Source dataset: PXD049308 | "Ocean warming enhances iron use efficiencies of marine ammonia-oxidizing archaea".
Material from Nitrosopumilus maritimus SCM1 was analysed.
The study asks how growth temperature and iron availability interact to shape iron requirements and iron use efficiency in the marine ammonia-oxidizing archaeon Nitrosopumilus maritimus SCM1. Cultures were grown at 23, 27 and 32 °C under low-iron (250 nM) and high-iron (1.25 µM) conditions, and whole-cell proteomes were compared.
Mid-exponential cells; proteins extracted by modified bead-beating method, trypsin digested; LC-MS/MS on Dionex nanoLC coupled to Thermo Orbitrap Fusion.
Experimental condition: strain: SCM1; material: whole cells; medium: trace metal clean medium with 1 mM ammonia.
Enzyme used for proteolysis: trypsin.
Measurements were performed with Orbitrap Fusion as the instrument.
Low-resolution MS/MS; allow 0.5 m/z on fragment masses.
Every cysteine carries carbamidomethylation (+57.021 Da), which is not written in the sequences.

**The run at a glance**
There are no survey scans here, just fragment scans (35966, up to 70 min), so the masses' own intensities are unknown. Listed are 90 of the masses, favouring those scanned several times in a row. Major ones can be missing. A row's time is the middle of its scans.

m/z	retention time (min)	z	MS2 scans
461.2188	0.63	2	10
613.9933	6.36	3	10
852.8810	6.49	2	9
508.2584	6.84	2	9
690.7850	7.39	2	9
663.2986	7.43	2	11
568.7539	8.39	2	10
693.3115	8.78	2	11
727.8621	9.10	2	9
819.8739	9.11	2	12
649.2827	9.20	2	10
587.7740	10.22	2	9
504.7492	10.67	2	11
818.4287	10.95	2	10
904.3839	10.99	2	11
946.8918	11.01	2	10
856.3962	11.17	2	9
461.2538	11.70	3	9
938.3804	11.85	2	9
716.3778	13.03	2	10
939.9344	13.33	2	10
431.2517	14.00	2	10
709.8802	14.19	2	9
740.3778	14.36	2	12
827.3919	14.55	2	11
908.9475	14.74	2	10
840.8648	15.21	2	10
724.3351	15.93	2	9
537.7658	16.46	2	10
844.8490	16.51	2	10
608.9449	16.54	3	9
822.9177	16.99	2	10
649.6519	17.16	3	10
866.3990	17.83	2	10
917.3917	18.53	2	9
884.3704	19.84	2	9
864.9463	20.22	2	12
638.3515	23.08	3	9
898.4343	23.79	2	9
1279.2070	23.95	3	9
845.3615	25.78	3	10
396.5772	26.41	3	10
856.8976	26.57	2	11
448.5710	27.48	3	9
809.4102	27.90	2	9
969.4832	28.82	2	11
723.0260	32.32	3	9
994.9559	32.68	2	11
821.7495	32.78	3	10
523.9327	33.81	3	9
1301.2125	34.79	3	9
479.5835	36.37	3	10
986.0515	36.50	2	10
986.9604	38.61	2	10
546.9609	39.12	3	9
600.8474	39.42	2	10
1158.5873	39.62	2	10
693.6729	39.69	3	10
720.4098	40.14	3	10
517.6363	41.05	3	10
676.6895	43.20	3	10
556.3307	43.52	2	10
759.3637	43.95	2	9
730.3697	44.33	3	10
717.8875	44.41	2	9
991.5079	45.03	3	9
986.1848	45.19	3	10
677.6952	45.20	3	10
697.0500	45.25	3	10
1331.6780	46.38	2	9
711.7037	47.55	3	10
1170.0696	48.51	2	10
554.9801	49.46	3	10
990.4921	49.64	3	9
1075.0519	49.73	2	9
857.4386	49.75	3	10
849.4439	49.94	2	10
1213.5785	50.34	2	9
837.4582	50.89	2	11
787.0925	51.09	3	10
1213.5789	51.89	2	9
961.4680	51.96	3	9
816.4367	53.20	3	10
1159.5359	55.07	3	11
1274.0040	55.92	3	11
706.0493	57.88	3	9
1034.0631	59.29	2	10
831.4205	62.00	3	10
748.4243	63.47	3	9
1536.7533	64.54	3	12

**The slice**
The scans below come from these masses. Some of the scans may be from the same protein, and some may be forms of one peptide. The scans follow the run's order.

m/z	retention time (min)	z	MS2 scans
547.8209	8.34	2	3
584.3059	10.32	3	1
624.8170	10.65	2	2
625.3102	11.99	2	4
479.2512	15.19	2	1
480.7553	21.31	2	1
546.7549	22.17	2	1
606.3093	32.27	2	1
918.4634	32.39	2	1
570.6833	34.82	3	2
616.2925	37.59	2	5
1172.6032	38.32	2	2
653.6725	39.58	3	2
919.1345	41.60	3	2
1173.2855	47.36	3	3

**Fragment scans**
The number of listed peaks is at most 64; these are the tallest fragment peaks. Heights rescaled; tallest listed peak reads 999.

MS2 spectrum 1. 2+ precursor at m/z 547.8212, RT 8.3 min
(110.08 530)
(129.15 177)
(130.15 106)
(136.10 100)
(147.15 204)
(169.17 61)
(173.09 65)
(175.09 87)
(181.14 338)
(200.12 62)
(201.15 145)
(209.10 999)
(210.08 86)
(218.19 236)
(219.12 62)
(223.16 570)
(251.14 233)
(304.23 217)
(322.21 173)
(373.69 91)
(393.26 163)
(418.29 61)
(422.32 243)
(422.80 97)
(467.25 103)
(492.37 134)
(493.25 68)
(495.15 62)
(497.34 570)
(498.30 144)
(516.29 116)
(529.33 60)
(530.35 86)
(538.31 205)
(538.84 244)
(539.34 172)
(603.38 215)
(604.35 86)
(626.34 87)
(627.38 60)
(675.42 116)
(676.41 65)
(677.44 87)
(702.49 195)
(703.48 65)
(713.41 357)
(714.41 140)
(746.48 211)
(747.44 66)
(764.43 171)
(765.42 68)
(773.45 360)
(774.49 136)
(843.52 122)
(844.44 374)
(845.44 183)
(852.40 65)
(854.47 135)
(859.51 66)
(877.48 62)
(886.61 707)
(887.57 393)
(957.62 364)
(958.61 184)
Labelled peaks:
- 147.15: y1
- 218.19: y2
- 418.29: y4
- 603.38: y6
- 702.49: y7
- 773.45: y8
- 886.61: y9
- 957.62: y10
- 209.10: b2
- 322.21: b3
- 393.26: b4
- 492.37: b5
- 677.44: b7
- 764.43: b8
- 877.48: b9
- 129.15: y1-H2O
- 200.12: y2-H2O
- 201.15: y2-NH3
- 529.33: y5-NH3
- 304.23: b3-H2O
- 746.48: b8-H2O
- 859.51: b9-H2O
- 181.14: a2
- 538.84: prec-H2O^2
- 604.35: y6 13C
- 703.48: y7 13C
- 765.42: b8 13C
- 774.49: y8 13C
- 887.57: y9 13C
- 958.61: y10 13C
Best match: HALAVGQSIAK
Confidence: confident
Lower-ranked matches: none
Protein: DUF726 domain-containing protein (Nmar_0962, A9A2E7)

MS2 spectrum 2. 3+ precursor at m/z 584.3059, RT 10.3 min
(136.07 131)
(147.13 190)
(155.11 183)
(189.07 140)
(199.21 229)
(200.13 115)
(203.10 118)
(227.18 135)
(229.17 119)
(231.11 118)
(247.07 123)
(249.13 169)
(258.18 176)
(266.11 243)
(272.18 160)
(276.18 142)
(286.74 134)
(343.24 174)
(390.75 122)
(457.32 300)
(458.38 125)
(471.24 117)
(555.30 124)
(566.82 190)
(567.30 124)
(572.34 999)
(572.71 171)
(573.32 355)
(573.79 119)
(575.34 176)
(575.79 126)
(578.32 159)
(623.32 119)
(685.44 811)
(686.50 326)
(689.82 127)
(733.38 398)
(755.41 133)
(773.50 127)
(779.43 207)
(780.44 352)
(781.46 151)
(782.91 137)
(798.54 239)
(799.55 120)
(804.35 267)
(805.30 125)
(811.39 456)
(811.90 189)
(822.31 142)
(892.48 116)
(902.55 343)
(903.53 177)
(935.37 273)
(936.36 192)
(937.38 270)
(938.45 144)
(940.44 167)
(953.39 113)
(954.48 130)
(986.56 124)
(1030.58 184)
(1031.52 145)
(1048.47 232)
Labelled peaks:
- 276.18: y2
- 780.44: y7
- 390.75: y7^2
- 755.41: y14^2
- 811.90: y15^2
- 457.32: b5
- 258.18: y2-H2O
- 136.07: immonium Y
- 458.38: b5 13C
- 781.46: y7 13C
Best match: QLSGAHLTYPAAQHTR
Confidence: probable
Lower-ranked matches: none
Protein: Metal dependent phosphohydrolase (Nmar_1706, A9A2S5)

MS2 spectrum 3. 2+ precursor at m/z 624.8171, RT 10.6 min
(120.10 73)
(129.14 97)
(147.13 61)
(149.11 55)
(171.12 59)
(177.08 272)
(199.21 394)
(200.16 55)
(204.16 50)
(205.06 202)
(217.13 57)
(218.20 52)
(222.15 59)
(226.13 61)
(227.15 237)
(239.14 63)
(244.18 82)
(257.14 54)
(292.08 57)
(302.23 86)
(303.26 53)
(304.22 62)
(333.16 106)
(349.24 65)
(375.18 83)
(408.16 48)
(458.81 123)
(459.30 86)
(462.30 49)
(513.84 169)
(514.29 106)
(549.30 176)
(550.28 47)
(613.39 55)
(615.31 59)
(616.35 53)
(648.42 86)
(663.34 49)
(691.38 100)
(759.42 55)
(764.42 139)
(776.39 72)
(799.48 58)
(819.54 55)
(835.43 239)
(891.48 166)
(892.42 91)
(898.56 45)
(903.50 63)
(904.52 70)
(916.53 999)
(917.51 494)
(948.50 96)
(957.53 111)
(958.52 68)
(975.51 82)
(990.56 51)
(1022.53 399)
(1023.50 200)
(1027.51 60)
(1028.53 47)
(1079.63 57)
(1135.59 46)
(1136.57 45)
Labelled peaks:
- 147.13: y1
- 375.18: y4
- 462.30: y5
- 549.30: y6
- 648.42: y7
- 776.39: y8
- 891.48: y9
- 1022.53: y10
- 1135.59: y11
- 227.15: b2
- 129.14: y1-H2O
- 244.18: y2-NH3
- 199.21: a2
- 903.50: a9
- 550.28: y6 13C
- 892.42: y9 13C
- 1023.50: y10 13C
Best match: IIMDQVSSGGNK
Confidence: confident
Lower-ranked matches: none
Protein: Response regulator receiver protein (Nmar_0978, A9A3E2)

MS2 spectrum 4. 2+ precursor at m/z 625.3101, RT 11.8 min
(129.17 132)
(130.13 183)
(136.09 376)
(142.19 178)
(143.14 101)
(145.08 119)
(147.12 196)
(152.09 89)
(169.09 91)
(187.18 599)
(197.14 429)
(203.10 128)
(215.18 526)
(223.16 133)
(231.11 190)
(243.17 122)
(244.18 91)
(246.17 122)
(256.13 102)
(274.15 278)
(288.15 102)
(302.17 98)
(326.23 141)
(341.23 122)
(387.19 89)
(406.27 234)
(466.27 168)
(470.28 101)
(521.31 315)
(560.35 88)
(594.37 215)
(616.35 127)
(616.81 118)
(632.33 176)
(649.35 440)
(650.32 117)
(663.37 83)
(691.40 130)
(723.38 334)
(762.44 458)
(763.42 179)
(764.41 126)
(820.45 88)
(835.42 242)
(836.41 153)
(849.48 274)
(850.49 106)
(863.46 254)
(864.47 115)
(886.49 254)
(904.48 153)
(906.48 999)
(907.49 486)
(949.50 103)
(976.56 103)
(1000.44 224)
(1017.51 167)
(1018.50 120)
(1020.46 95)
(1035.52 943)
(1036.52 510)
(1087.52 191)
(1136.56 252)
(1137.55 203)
Labelled peaks:
- 147.12: y1
- 246.17: y2
- 406.27: y3
- 521.31: y4
- 649.35: y5
- 762.44: y6
- 849.48: y7
- 906.48: y8
- 1035.52: y9
- 1136.56: y10
- 215.18: b2
- 129.17: y1-H2O
- 130.13: y1-NH3
- 632.33: y5-NH3
- 1017.51: y9-H2O
- 197.14: b2-H2O
- 326.23: b3-H2O
- 470.28: b5-H2O
- 187.18: a2
- 616.35: prec-H2O^2
- 650.32: y5 13C
- 763.42: y6 13C
- 850.49: y7 13C
- 907.49: y8 13C
- 1036.52: y9 13C
- 1137.55: y10 13C
Best match: LTEGSIQDCVK
Confidence: confident
Lower-ranked matches: none
Protein: Response regulator receiver protein (Nmar_0978, A9A3E2)

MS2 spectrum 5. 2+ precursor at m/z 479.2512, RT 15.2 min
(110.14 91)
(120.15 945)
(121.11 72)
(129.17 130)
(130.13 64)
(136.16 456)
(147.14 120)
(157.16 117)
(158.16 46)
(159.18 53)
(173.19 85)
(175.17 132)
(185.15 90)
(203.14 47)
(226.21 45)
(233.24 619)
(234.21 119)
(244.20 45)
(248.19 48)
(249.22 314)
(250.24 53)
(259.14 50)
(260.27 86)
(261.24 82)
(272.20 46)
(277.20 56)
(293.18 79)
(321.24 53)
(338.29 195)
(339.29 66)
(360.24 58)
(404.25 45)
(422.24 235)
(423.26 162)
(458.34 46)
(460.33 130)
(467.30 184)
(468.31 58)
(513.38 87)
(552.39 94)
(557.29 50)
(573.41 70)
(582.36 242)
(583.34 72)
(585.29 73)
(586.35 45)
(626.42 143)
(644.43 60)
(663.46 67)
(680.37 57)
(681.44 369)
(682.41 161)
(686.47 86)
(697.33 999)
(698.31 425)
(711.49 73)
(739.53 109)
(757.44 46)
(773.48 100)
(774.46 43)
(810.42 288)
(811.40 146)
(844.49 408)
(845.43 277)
Labelled peaks:
- 147.14: y1
- 260.27: y2
- 423.26: y3
- 552.39: y4
- 681.44: y5
- 844.49: y6
- 277.20: b2
- 129.17: y1-H2O
- 259.14: b2-H2O
- 680.37: b5-H2O
- 249.22: a2
- 136.16: immonium Y
- 682.41: y5 13C
- 845.43: y6 13C
Best match: IYEEYIK
Confidence: confident
Lower-ranked matches: none
Protein: Response regulator receiver protein (Nmar_0978, A9A3E2)

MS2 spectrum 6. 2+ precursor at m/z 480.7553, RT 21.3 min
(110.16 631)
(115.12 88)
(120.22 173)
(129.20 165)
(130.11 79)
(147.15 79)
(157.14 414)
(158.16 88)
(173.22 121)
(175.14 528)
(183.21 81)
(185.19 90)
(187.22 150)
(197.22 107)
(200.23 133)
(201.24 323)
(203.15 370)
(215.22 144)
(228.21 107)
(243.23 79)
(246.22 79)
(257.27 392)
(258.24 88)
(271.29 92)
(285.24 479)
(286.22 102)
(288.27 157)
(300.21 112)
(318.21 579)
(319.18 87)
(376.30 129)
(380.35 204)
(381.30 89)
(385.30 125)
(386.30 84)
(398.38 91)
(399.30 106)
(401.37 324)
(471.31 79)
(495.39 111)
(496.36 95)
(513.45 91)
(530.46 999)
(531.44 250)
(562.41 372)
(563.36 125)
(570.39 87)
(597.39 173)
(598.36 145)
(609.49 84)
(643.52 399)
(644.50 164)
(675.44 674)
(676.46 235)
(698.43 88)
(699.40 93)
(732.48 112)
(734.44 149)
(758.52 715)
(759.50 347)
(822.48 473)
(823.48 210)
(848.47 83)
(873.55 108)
Labelled peaks:
- 288.27: y2
- 401.37: y3
- 530.46: y4
- 643.52: y5
- 758.52: y6
- 873.55: y7
- 203.15: b2
- 318.21: b3
- 157.14: y1-H2O
- 271.29: y2-NH3
- 185.19: b2-H2O
- 300.21: b3-H2O
- 175.14: a2 or y1
- 531.44: y4 13C
- 644.50: y5 13C
- 759.50: y6 13C
Best match: SDDIEILR
Confidence: confident
Lower-ranked matches: none
Protein: Metal dependent phosphohydrolase (Nmar_1706, A9A2S5)

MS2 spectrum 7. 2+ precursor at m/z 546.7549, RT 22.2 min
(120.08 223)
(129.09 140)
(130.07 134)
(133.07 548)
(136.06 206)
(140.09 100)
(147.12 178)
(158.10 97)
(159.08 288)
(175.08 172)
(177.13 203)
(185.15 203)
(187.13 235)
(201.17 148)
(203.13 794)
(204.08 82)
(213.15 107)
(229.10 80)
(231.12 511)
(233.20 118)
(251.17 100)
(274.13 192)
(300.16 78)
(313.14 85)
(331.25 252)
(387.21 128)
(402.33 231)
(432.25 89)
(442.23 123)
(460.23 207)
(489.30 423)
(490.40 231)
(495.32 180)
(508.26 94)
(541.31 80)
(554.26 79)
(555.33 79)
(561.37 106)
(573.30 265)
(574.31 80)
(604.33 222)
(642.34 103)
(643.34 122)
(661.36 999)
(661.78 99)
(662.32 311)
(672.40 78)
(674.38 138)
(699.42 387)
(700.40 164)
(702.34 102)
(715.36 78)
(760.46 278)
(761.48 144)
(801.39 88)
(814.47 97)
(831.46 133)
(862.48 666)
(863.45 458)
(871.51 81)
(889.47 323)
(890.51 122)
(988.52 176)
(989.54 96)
Labelled peaks:
- 147.12: y1
- 495.32: y4
- 642.34: y5
- 699.42: y6
- 862.48: y7
- 231.12: b2
- 129.09: y1-H2O
- 213.15: b2-H2O
- 203.13: a2
- 120.08: immonium F
- 136.06: immonium Y
- 700.40: y6 13C
- 863.45: y7 13C
Best match: TEYGFSNFK
Confidence: confident
Lower-ranked matches: none
Protein: Ribosomal-protein-alanine acetyltransferase (Nmar_0292, A9A404)

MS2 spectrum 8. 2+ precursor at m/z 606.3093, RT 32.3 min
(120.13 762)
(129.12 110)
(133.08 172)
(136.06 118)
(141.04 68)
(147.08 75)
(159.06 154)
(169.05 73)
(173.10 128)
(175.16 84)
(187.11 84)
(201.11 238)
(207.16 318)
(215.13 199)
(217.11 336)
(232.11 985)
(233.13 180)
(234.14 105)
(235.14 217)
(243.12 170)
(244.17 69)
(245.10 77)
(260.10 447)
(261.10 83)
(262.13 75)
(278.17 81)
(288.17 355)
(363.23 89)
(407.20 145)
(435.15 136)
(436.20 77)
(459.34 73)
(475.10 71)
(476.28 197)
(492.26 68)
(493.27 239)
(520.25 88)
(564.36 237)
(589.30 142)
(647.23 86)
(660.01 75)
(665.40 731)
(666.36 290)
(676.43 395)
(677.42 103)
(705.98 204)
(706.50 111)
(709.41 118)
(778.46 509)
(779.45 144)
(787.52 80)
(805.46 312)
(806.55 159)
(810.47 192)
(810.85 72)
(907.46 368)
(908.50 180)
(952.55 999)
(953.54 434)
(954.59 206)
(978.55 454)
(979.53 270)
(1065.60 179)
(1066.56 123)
Labelled peaks:
- 175.16: y1
- 262.13: y2
- 363.23: y3
- 476.28: y4
- 589.30: y5
- 676.43: y6
- 805.46: y7
- 952.55: y8
- 260.10: b2
- 407.20: b3
- 245.10: y2-NH3
- 459.34: y4-NH3
- 787.52: y7-H2O
- 133.08: a1
- 232.11: a2
- 120.13: immonium F
- 677.42: y6 13C
- 806.55: y7 13C
- 953.54: y8 13C
Best match: CVFESILTSR
Confidence: confident
Lower-ranked matches: none
Protein: Metal dependent phosphohydrolase (Nmar_1706, A9A2S5)

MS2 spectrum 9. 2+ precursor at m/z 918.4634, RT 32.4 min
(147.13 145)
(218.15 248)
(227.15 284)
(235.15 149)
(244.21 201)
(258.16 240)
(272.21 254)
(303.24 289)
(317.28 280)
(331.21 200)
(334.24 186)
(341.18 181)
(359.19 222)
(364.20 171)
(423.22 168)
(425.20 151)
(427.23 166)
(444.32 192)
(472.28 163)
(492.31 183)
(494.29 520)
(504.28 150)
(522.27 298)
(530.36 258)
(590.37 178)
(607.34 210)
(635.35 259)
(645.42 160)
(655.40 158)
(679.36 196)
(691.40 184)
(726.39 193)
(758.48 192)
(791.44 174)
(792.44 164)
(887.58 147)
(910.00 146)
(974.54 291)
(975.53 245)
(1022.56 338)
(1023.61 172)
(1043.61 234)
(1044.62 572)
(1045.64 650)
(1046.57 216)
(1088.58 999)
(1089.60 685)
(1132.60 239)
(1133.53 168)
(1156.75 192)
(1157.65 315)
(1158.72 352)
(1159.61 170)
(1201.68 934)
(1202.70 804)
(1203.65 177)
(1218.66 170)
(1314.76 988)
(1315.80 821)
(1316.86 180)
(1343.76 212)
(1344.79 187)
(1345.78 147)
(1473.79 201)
Labelled peaks:
- 303.24: y3
- 530.36: y5
- 645.42: y6
- 758.48: y7
- 887.58: y8
- 444.32: y8^2
- 974.54: y9
- 1088.58: y10
- 1201.68: y11
- 1314.76: y12
- 423.22: b4
- 522.27: b5
- 635.35: b6
- 504.28: b5-H2O
- 494.29: a5
- 607.34: a6
- 1089.60: y10 13C
- 1202.70: y11 13C
- 1315.80: y12 13C
Best match: YSDGVIINSELDNIGAR
Confidence: confident
Lower-ranked matches: none
Protein: Pantoate kinase (Nmar_1718, A9A2T7)

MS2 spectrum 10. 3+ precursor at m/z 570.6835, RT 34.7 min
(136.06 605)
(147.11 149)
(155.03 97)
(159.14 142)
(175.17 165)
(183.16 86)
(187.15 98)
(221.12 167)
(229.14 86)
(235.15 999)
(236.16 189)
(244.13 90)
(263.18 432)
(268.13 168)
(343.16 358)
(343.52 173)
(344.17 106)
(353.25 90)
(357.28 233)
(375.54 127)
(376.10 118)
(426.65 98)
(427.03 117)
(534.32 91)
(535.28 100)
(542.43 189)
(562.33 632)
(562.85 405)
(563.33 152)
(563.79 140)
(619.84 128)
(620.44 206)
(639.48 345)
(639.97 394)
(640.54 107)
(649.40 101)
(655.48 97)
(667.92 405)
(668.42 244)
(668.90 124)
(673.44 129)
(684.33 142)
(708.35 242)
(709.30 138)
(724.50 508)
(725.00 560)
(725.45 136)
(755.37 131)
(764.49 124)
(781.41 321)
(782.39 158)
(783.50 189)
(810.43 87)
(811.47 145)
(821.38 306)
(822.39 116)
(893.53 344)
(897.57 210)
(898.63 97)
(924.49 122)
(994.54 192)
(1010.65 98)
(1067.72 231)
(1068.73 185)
Labelled peaks:
- 147.11: y1
- 357.28: y3
- 542.43: y5
- 655.48: y6
- 783.50: y8
- 897.57: y9
- 1010.65: y10
- 1067.72: y11
- 534.32: y11^2
- 639.48: y13^2
- 667.92: y14^2
- 724.50: y15^2
- 263.18: b2
- 235.15: a2
- 136.06: immonium Y
- 898.63: y9 13C
- 1068.73: y11 13C
Best match: YVLGPLGLNGAIGKPIK
Confidence: confident
Lower-ranked matches: none
Protein: DUF726 domain-containing protein (Nmar_0962, A9A2E7)

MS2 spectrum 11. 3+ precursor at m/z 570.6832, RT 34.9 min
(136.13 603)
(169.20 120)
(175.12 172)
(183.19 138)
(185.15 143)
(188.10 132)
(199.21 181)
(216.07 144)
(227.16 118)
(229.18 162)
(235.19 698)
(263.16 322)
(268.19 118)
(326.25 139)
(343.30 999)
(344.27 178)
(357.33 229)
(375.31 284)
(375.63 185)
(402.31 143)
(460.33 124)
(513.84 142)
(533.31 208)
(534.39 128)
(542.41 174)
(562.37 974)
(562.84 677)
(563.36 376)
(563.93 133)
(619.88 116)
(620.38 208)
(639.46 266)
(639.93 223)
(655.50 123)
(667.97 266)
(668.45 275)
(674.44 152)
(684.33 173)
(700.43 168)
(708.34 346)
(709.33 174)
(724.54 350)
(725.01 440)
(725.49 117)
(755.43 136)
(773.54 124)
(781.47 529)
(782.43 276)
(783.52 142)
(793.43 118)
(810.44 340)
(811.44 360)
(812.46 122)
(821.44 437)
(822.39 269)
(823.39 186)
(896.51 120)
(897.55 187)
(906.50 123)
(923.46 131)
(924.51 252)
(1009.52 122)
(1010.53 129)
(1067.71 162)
The same precursor as scan 10 and at about the same time. Shared peaks include scan 10's y5, y6, y9, y10, y11, y13^2, y14^2 and y15^2.
Labelled peaks:
- 357.33: y3
- 542.41: y5
- 655.50: y6
- 897.55: y9
- 1010.53: y10
- 1067.71: y11
- 639.46: y13^2
- 667.97: y14^2
- 724.54: y15^2
- 263.16: b2
- 700.43: b7
- 708.34: y7-H2O
- 235.19: a2
- 136.13: immonium Y
- 709.33: y7-H2O 13C
Best match: YVLGPLGLNGAIGKPIK
Confidence: confident
Lower-ranked matches: none
Protein: DUF726 domain-containing protein (Nmar_0962, A9A2E7)

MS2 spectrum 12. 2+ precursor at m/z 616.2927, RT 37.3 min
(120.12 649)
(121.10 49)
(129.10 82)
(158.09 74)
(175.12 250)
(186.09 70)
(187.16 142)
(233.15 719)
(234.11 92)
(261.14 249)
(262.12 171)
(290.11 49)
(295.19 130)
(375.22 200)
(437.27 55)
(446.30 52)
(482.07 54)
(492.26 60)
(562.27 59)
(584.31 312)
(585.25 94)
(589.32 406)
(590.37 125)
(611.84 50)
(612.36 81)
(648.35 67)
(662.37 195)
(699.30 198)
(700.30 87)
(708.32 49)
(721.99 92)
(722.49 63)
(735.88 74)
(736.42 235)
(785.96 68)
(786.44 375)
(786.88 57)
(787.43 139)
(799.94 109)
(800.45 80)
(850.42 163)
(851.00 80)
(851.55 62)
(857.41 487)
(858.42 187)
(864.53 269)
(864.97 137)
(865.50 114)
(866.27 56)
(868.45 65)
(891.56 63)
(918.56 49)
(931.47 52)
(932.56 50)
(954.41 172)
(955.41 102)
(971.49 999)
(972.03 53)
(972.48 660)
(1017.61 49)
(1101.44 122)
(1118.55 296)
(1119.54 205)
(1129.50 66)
Labelled peaks:
- 175.12: y1
- 290.11: y2
- 437.27: y3
- 584.31: y4
- 699.30: y5
- 786.44: y6
- 857.41: y7
- 971.49: y8
- 1118.55: y9
- 261.14: b2
- 375.22: b3
- 446.30: b4
- 648.35: b6
- 158.09: y1-NH3
- 954.41: y8-NH3
- 1101.44: y9-NH3
- 233.15: a2
- 120.12: immonium F
- 585.25: y4 13C
- 700.30: y5 13C
- 858.42: y7 13C
- 955.41: y8-NH3 13C
- 1119.54: y9 13C
Best match: IFNASDFFDR
Confidence: confident
Lower-ranked matches: none
Protein: Response regulator receiver protein (Nmar_0978, A9A3E2)

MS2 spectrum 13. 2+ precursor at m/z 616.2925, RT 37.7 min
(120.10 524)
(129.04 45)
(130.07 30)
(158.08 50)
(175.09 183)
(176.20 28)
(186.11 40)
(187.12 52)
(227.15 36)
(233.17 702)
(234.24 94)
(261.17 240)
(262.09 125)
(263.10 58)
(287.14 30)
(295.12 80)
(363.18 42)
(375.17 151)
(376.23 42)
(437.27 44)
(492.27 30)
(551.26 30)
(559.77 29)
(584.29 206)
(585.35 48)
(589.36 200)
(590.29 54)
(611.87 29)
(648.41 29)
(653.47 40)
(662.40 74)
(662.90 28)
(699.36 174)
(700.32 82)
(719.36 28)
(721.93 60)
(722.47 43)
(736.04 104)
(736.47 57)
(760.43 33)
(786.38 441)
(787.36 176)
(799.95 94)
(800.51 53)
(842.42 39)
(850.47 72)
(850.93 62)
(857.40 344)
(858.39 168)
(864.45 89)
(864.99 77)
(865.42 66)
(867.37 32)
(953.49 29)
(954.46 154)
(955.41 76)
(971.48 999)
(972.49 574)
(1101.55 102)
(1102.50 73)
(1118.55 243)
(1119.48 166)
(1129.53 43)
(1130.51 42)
The same precursor as scan 12 and at about the same time. Shared peaks include scan 12's y1, y3, y4, y5, y6, y7, y8 and y9.
Labelled peaks:
- 175.09: y1
- 437.27: y3
- 584.29: y4
- 699.36: y5
- 786.38: y6
- 857.40: y7
- 971.48: y8
- 1118.55: y9
- 559.77: y9^2
- 261.17: b2
- 375.17: b3
- 648.41: b6
- 158.08: y1-NH3
- 953.49: y8-H2O
- 954.46: y8-NH3
- 1101.55: y9-NH3
- 233.17: a2
- 120.10: immonium F
- 376.23: b3 13C
- 585.35: y4 13C
- 700.32: y5 13C
- 787.36: y6 13C
- 858.39: y7 13C
- 955.41: y8-NH3 13C
- 972.49: y8 13C
- 1102.50: y9-NH3 13C
- 1119.48: y9 13C
Best match: IFNASDFFDR
Confidence: confident
Lower-ranked matches: none
Protein: Response regulator receiver protein (Nmar_0978, A9A3E2)

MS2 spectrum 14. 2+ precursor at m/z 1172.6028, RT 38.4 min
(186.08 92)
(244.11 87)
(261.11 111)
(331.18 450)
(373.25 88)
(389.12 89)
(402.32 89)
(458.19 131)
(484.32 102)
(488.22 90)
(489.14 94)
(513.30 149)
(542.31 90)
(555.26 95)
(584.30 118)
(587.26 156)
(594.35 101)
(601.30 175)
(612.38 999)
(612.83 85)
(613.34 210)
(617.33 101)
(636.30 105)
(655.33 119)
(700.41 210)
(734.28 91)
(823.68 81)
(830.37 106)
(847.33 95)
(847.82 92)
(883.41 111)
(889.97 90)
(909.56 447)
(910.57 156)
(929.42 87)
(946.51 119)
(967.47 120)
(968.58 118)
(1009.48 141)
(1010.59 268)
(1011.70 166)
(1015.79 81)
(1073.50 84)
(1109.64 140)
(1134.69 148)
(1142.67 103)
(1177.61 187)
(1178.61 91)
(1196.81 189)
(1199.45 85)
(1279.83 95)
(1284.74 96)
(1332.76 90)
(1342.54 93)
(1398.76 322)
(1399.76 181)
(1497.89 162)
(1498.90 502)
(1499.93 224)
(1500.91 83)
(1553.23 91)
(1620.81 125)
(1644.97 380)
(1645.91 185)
Labelled peaks:
- 331.18: y3
- 402.32: y4
- 612.38: y6
- 909.56: y9
- 1010.59: y10
- 1109.64: y11
- 555.26: y11^2
- 1196.81: y12
- 1398.76: y14
- 1497.89: y15
- 1644.97: y16
- 458.19: b4
- 587.26: b5
- 700.41: b6
- 847.33: b7
- 946.51: b8
- 594.35: y6-H2O
- 830.37: b7-NH3
- 929.42: b8-NH3
- 910.57: y9 13C
- 1011.70: y10 13C
- 1399.76: y14 13C
- 1645.91: y16 13C
Best match: VDENEIFVDSSVTPSIPLAPSK
Confidence: confident
Lower-ranked matches: none
Protein: Metal dependent phosphohydrolase (Nmar_1706, A9A2S5)

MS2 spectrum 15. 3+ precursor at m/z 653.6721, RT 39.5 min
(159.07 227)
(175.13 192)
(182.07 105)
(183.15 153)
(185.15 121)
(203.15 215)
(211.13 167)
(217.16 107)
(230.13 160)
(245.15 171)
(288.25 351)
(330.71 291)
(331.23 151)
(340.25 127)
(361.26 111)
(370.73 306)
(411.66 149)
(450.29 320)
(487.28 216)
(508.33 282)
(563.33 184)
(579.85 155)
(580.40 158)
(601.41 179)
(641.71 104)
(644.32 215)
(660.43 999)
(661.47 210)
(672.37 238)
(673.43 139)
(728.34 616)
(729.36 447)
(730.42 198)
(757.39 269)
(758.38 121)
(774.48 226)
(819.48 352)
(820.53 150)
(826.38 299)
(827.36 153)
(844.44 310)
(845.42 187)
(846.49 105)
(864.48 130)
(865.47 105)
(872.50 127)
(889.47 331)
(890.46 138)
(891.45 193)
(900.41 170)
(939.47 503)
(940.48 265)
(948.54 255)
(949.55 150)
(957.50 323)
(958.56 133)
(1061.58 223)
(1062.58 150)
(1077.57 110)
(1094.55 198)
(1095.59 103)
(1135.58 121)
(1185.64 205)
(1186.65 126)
Labelled peaks:
- 175.13: y1
- 450.29: y3
- 563.33: y4
- 660.43: y5
- 330.71: y5^2
- 774.48: y6
- 889.47: y7
- 644.32: b5
- 757.39: b6
- 844.44: b7
- 957.50: b8
- 1185.64: b10
- 872.50: y7-NH3
- 245.15: b2-H2O
- 826.38: b7-H2O
- 939.47: b8-H2O
- 487.28: a4
- 661.47: y5 13C
- 758.38: b6 13C
- 827.36: b7-H2O 13C
- 845.42: b7 13C
- 890.46: y7 13C
- 940.48: b8-H2O 13C
- 958.56: b8 13C
- 1186.65: b10 13C
Best match: VYDHELSIIDNPIFQR
Confidence: confident
Lower-ranked matches: none
Protein: Metal dependent phosphohydrolase (Nmar_1706, A9A2S5)

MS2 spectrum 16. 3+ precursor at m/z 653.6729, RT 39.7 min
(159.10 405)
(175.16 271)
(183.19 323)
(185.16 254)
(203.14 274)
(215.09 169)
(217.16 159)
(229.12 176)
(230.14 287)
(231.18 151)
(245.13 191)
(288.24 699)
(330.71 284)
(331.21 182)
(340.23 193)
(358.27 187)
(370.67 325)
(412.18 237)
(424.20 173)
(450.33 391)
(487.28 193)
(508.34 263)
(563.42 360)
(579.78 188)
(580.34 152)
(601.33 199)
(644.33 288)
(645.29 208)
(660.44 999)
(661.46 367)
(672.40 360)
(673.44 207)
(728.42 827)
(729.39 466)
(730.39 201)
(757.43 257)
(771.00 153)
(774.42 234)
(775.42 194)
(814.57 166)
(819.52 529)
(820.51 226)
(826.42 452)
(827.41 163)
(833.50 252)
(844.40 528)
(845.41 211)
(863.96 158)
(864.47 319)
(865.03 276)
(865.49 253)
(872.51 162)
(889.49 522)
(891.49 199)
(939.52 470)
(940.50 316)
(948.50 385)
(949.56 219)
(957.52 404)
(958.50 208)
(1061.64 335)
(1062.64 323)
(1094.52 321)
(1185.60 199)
The same precursor as scan 15 and at about the same time. The peaks in common include that scan's b10, y1, y3, y4, y5, y5^2, y6 and y7.
Labelled peaks:
- 175.16: y1
- 450.33: y3
- 563.42: y4
- 660.44: y5
- 330.71: y5^2
- 774.42: y6
- 889.49: y7
- 644.33: b5
- 757.43: b6
- 844.40: b7
- 957.52: b8
- 1185.60: b10
- 872.51: y7-NH3
- 245.13: b2-H2O
- 826.42: b7-H2O
- 939.52: b8-H2O
- 487.28: a4
- 661.46: y5 13C
- 827.41: b7-H2O 13C
- 845.41: b7 13C
- 940.50: b8-H2O 13C
- 958.50: b8 13C
Best match: VYDHELSIIDNPIFQR
Confidence: confident
Lower-ranked matches: none
Protein: Metal dependent phosphohydrolase (Nmar_1706, A9A2S5)

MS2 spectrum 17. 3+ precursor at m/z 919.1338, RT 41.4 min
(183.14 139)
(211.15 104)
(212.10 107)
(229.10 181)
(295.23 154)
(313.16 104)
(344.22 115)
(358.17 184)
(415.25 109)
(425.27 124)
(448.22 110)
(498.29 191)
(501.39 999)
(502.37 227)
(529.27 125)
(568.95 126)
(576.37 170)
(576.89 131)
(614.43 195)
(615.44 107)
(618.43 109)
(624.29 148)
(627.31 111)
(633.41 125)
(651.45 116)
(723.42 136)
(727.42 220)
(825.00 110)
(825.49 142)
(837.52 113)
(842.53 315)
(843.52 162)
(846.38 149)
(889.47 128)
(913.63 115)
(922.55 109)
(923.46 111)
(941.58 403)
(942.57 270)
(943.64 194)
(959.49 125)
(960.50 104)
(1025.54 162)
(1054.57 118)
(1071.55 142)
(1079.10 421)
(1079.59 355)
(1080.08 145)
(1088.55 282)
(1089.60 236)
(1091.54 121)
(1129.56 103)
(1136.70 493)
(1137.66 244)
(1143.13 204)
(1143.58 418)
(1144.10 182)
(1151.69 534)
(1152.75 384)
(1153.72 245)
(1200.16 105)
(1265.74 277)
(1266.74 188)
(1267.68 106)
Labelled peaks:
- 498.29: y4
- 1071.55: y20^2
- 501.39: b4
- 614.43: b5
- 1151.69: b10
- 576.37: b10^2
- 1129.56: b21^2
- 502.37: b4 13C
- 1152.75: b10 13C
Best match: FEHSLGVMHIASQAGHALNEKGFFK
Confidence: probable
Lower-ranked matches: none
Protein: Metal dependent phosphohydrolase (Nmar_1706, A9A2S5)

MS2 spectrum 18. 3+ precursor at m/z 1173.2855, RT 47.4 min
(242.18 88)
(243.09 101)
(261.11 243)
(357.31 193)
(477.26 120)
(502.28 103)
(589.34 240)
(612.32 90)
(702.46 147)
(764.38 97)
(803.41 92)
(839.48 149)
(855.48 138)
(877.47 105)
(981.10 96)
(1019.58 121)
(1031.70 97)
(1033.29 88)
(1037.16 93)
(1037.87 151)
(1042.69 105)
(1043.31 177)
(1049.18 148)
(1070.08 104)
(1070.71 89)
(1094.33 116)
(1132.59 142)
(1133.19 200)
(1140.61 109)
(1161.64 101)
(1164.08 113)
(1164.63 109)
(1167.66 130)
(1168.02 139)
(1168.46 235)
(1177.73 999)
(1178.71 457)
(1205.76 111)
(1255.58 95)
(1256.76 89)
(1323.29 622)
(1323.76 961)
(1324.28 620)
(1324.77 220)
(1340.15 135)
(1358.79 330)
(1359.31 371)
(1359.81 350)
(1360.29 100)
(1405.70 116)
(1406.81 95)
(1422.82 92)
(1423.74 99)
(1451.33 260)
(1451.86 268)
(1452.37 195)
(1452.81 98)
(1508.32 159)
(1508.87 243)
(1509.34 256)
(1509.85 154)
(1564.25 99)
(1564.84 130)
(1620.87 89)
Labelled peaks:
- 477.26: y4
- 702.46: y6
- 839.48: y7
- 1037.16: y18^2
- 1323.29: y23^2
- 1358.79: y24^2
- 1422.82: y25^2
- 1451.33: y26^2
- 1508.32: y27^2
- 261.11: b2
- 502.28: b4
- 1340.15: b24^2
- 243.09: b2-H2O
Best match: EMIQNGQAPSQFILRPEVAQVILDHPKPFVD selected as M+1
Confidence: probable
Lower-ranked matches: none
Protein: Sulfate adenylyltransferase (sat, A9A541)

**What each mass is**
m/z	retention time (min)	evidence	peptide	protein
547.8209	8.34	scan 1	HALAVGQSIAK	DUF726 domain-containing protein (A9A2E7)
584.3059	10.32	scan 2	QLSGAHLTYPAAQHTR	Metal dependent phosphohydrolase (A9A2S5)
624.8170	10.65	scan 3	IIMDQVSSGGNK	Response regulator receiver protein (A9A3E2)
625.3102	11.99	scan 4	LTEGSIQDCVK	Response regulator receiver protein (A9A3E2)
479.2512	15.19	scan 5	IYEEYIK	Response regulator receiver protein (A9A3E2)
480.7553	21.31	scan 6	SDDIEILR	Metal dependent phosphohydrolase (A9A2S5)
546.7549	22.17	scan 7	TEYGFSNFK	Ribosomal-protein-alanine acetyltransferase (A9A404)
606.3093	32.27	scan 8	CVFESILTSR	Metal dependent phosphohydrolase (A9A2S5)
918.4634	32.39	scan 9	YSDGVIINSELDNIGAR	Pantoate kinase (A9A2T7)
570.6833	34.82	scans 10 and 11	YVLGPLGLNGAIGKPIK	DUF726 domain-containing protein (A9A2E7)
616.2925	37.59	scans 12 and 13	IFNASDFFDR	Response regulator receiver protein (A9A3E2)
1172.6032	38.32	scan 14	VDENEIFVDSSVTPSIPLAPSK	Metal dependent phosphohydrolase (A9A2S5)
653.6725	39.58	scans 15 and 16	VYDHELSIIDNPIFQR	Metal dependent phosphohydrolase (A9A2S5)
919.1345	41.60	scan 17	FEHSLGVMHIASQAGHALNEKGFFK	Metal dependent phosphohydrolase (A9A2S5)
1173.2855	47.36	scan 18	EMIQNGQAPSQFILRPEVAQVILDHPKPFVD selected as M+1	sat

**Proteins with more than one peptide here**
- Scans 1, 10 and 11: 2 peptides of DUF726 domain-containing protein (Nmar_0962, A9A2E7). These scans cover residues 97-107 and 209-225 of its 250 residues.
- Scans 2, 6, 8, 14, 15, 16 and 17: 6 peptides of Metal dependent phosphohydrolase (Nmar_1706, A9A2S5). These scans cover residues 18-33, 39-87, 297-306 and 327-348 of its 411 residues.
- Scans 3, 4, 5, 12 and 13: 4 peptides of Response regulator receiver protein (Nmar_0978, A9A3E2). These scans cover residues 88-115 and 151-162 of its 280 residues.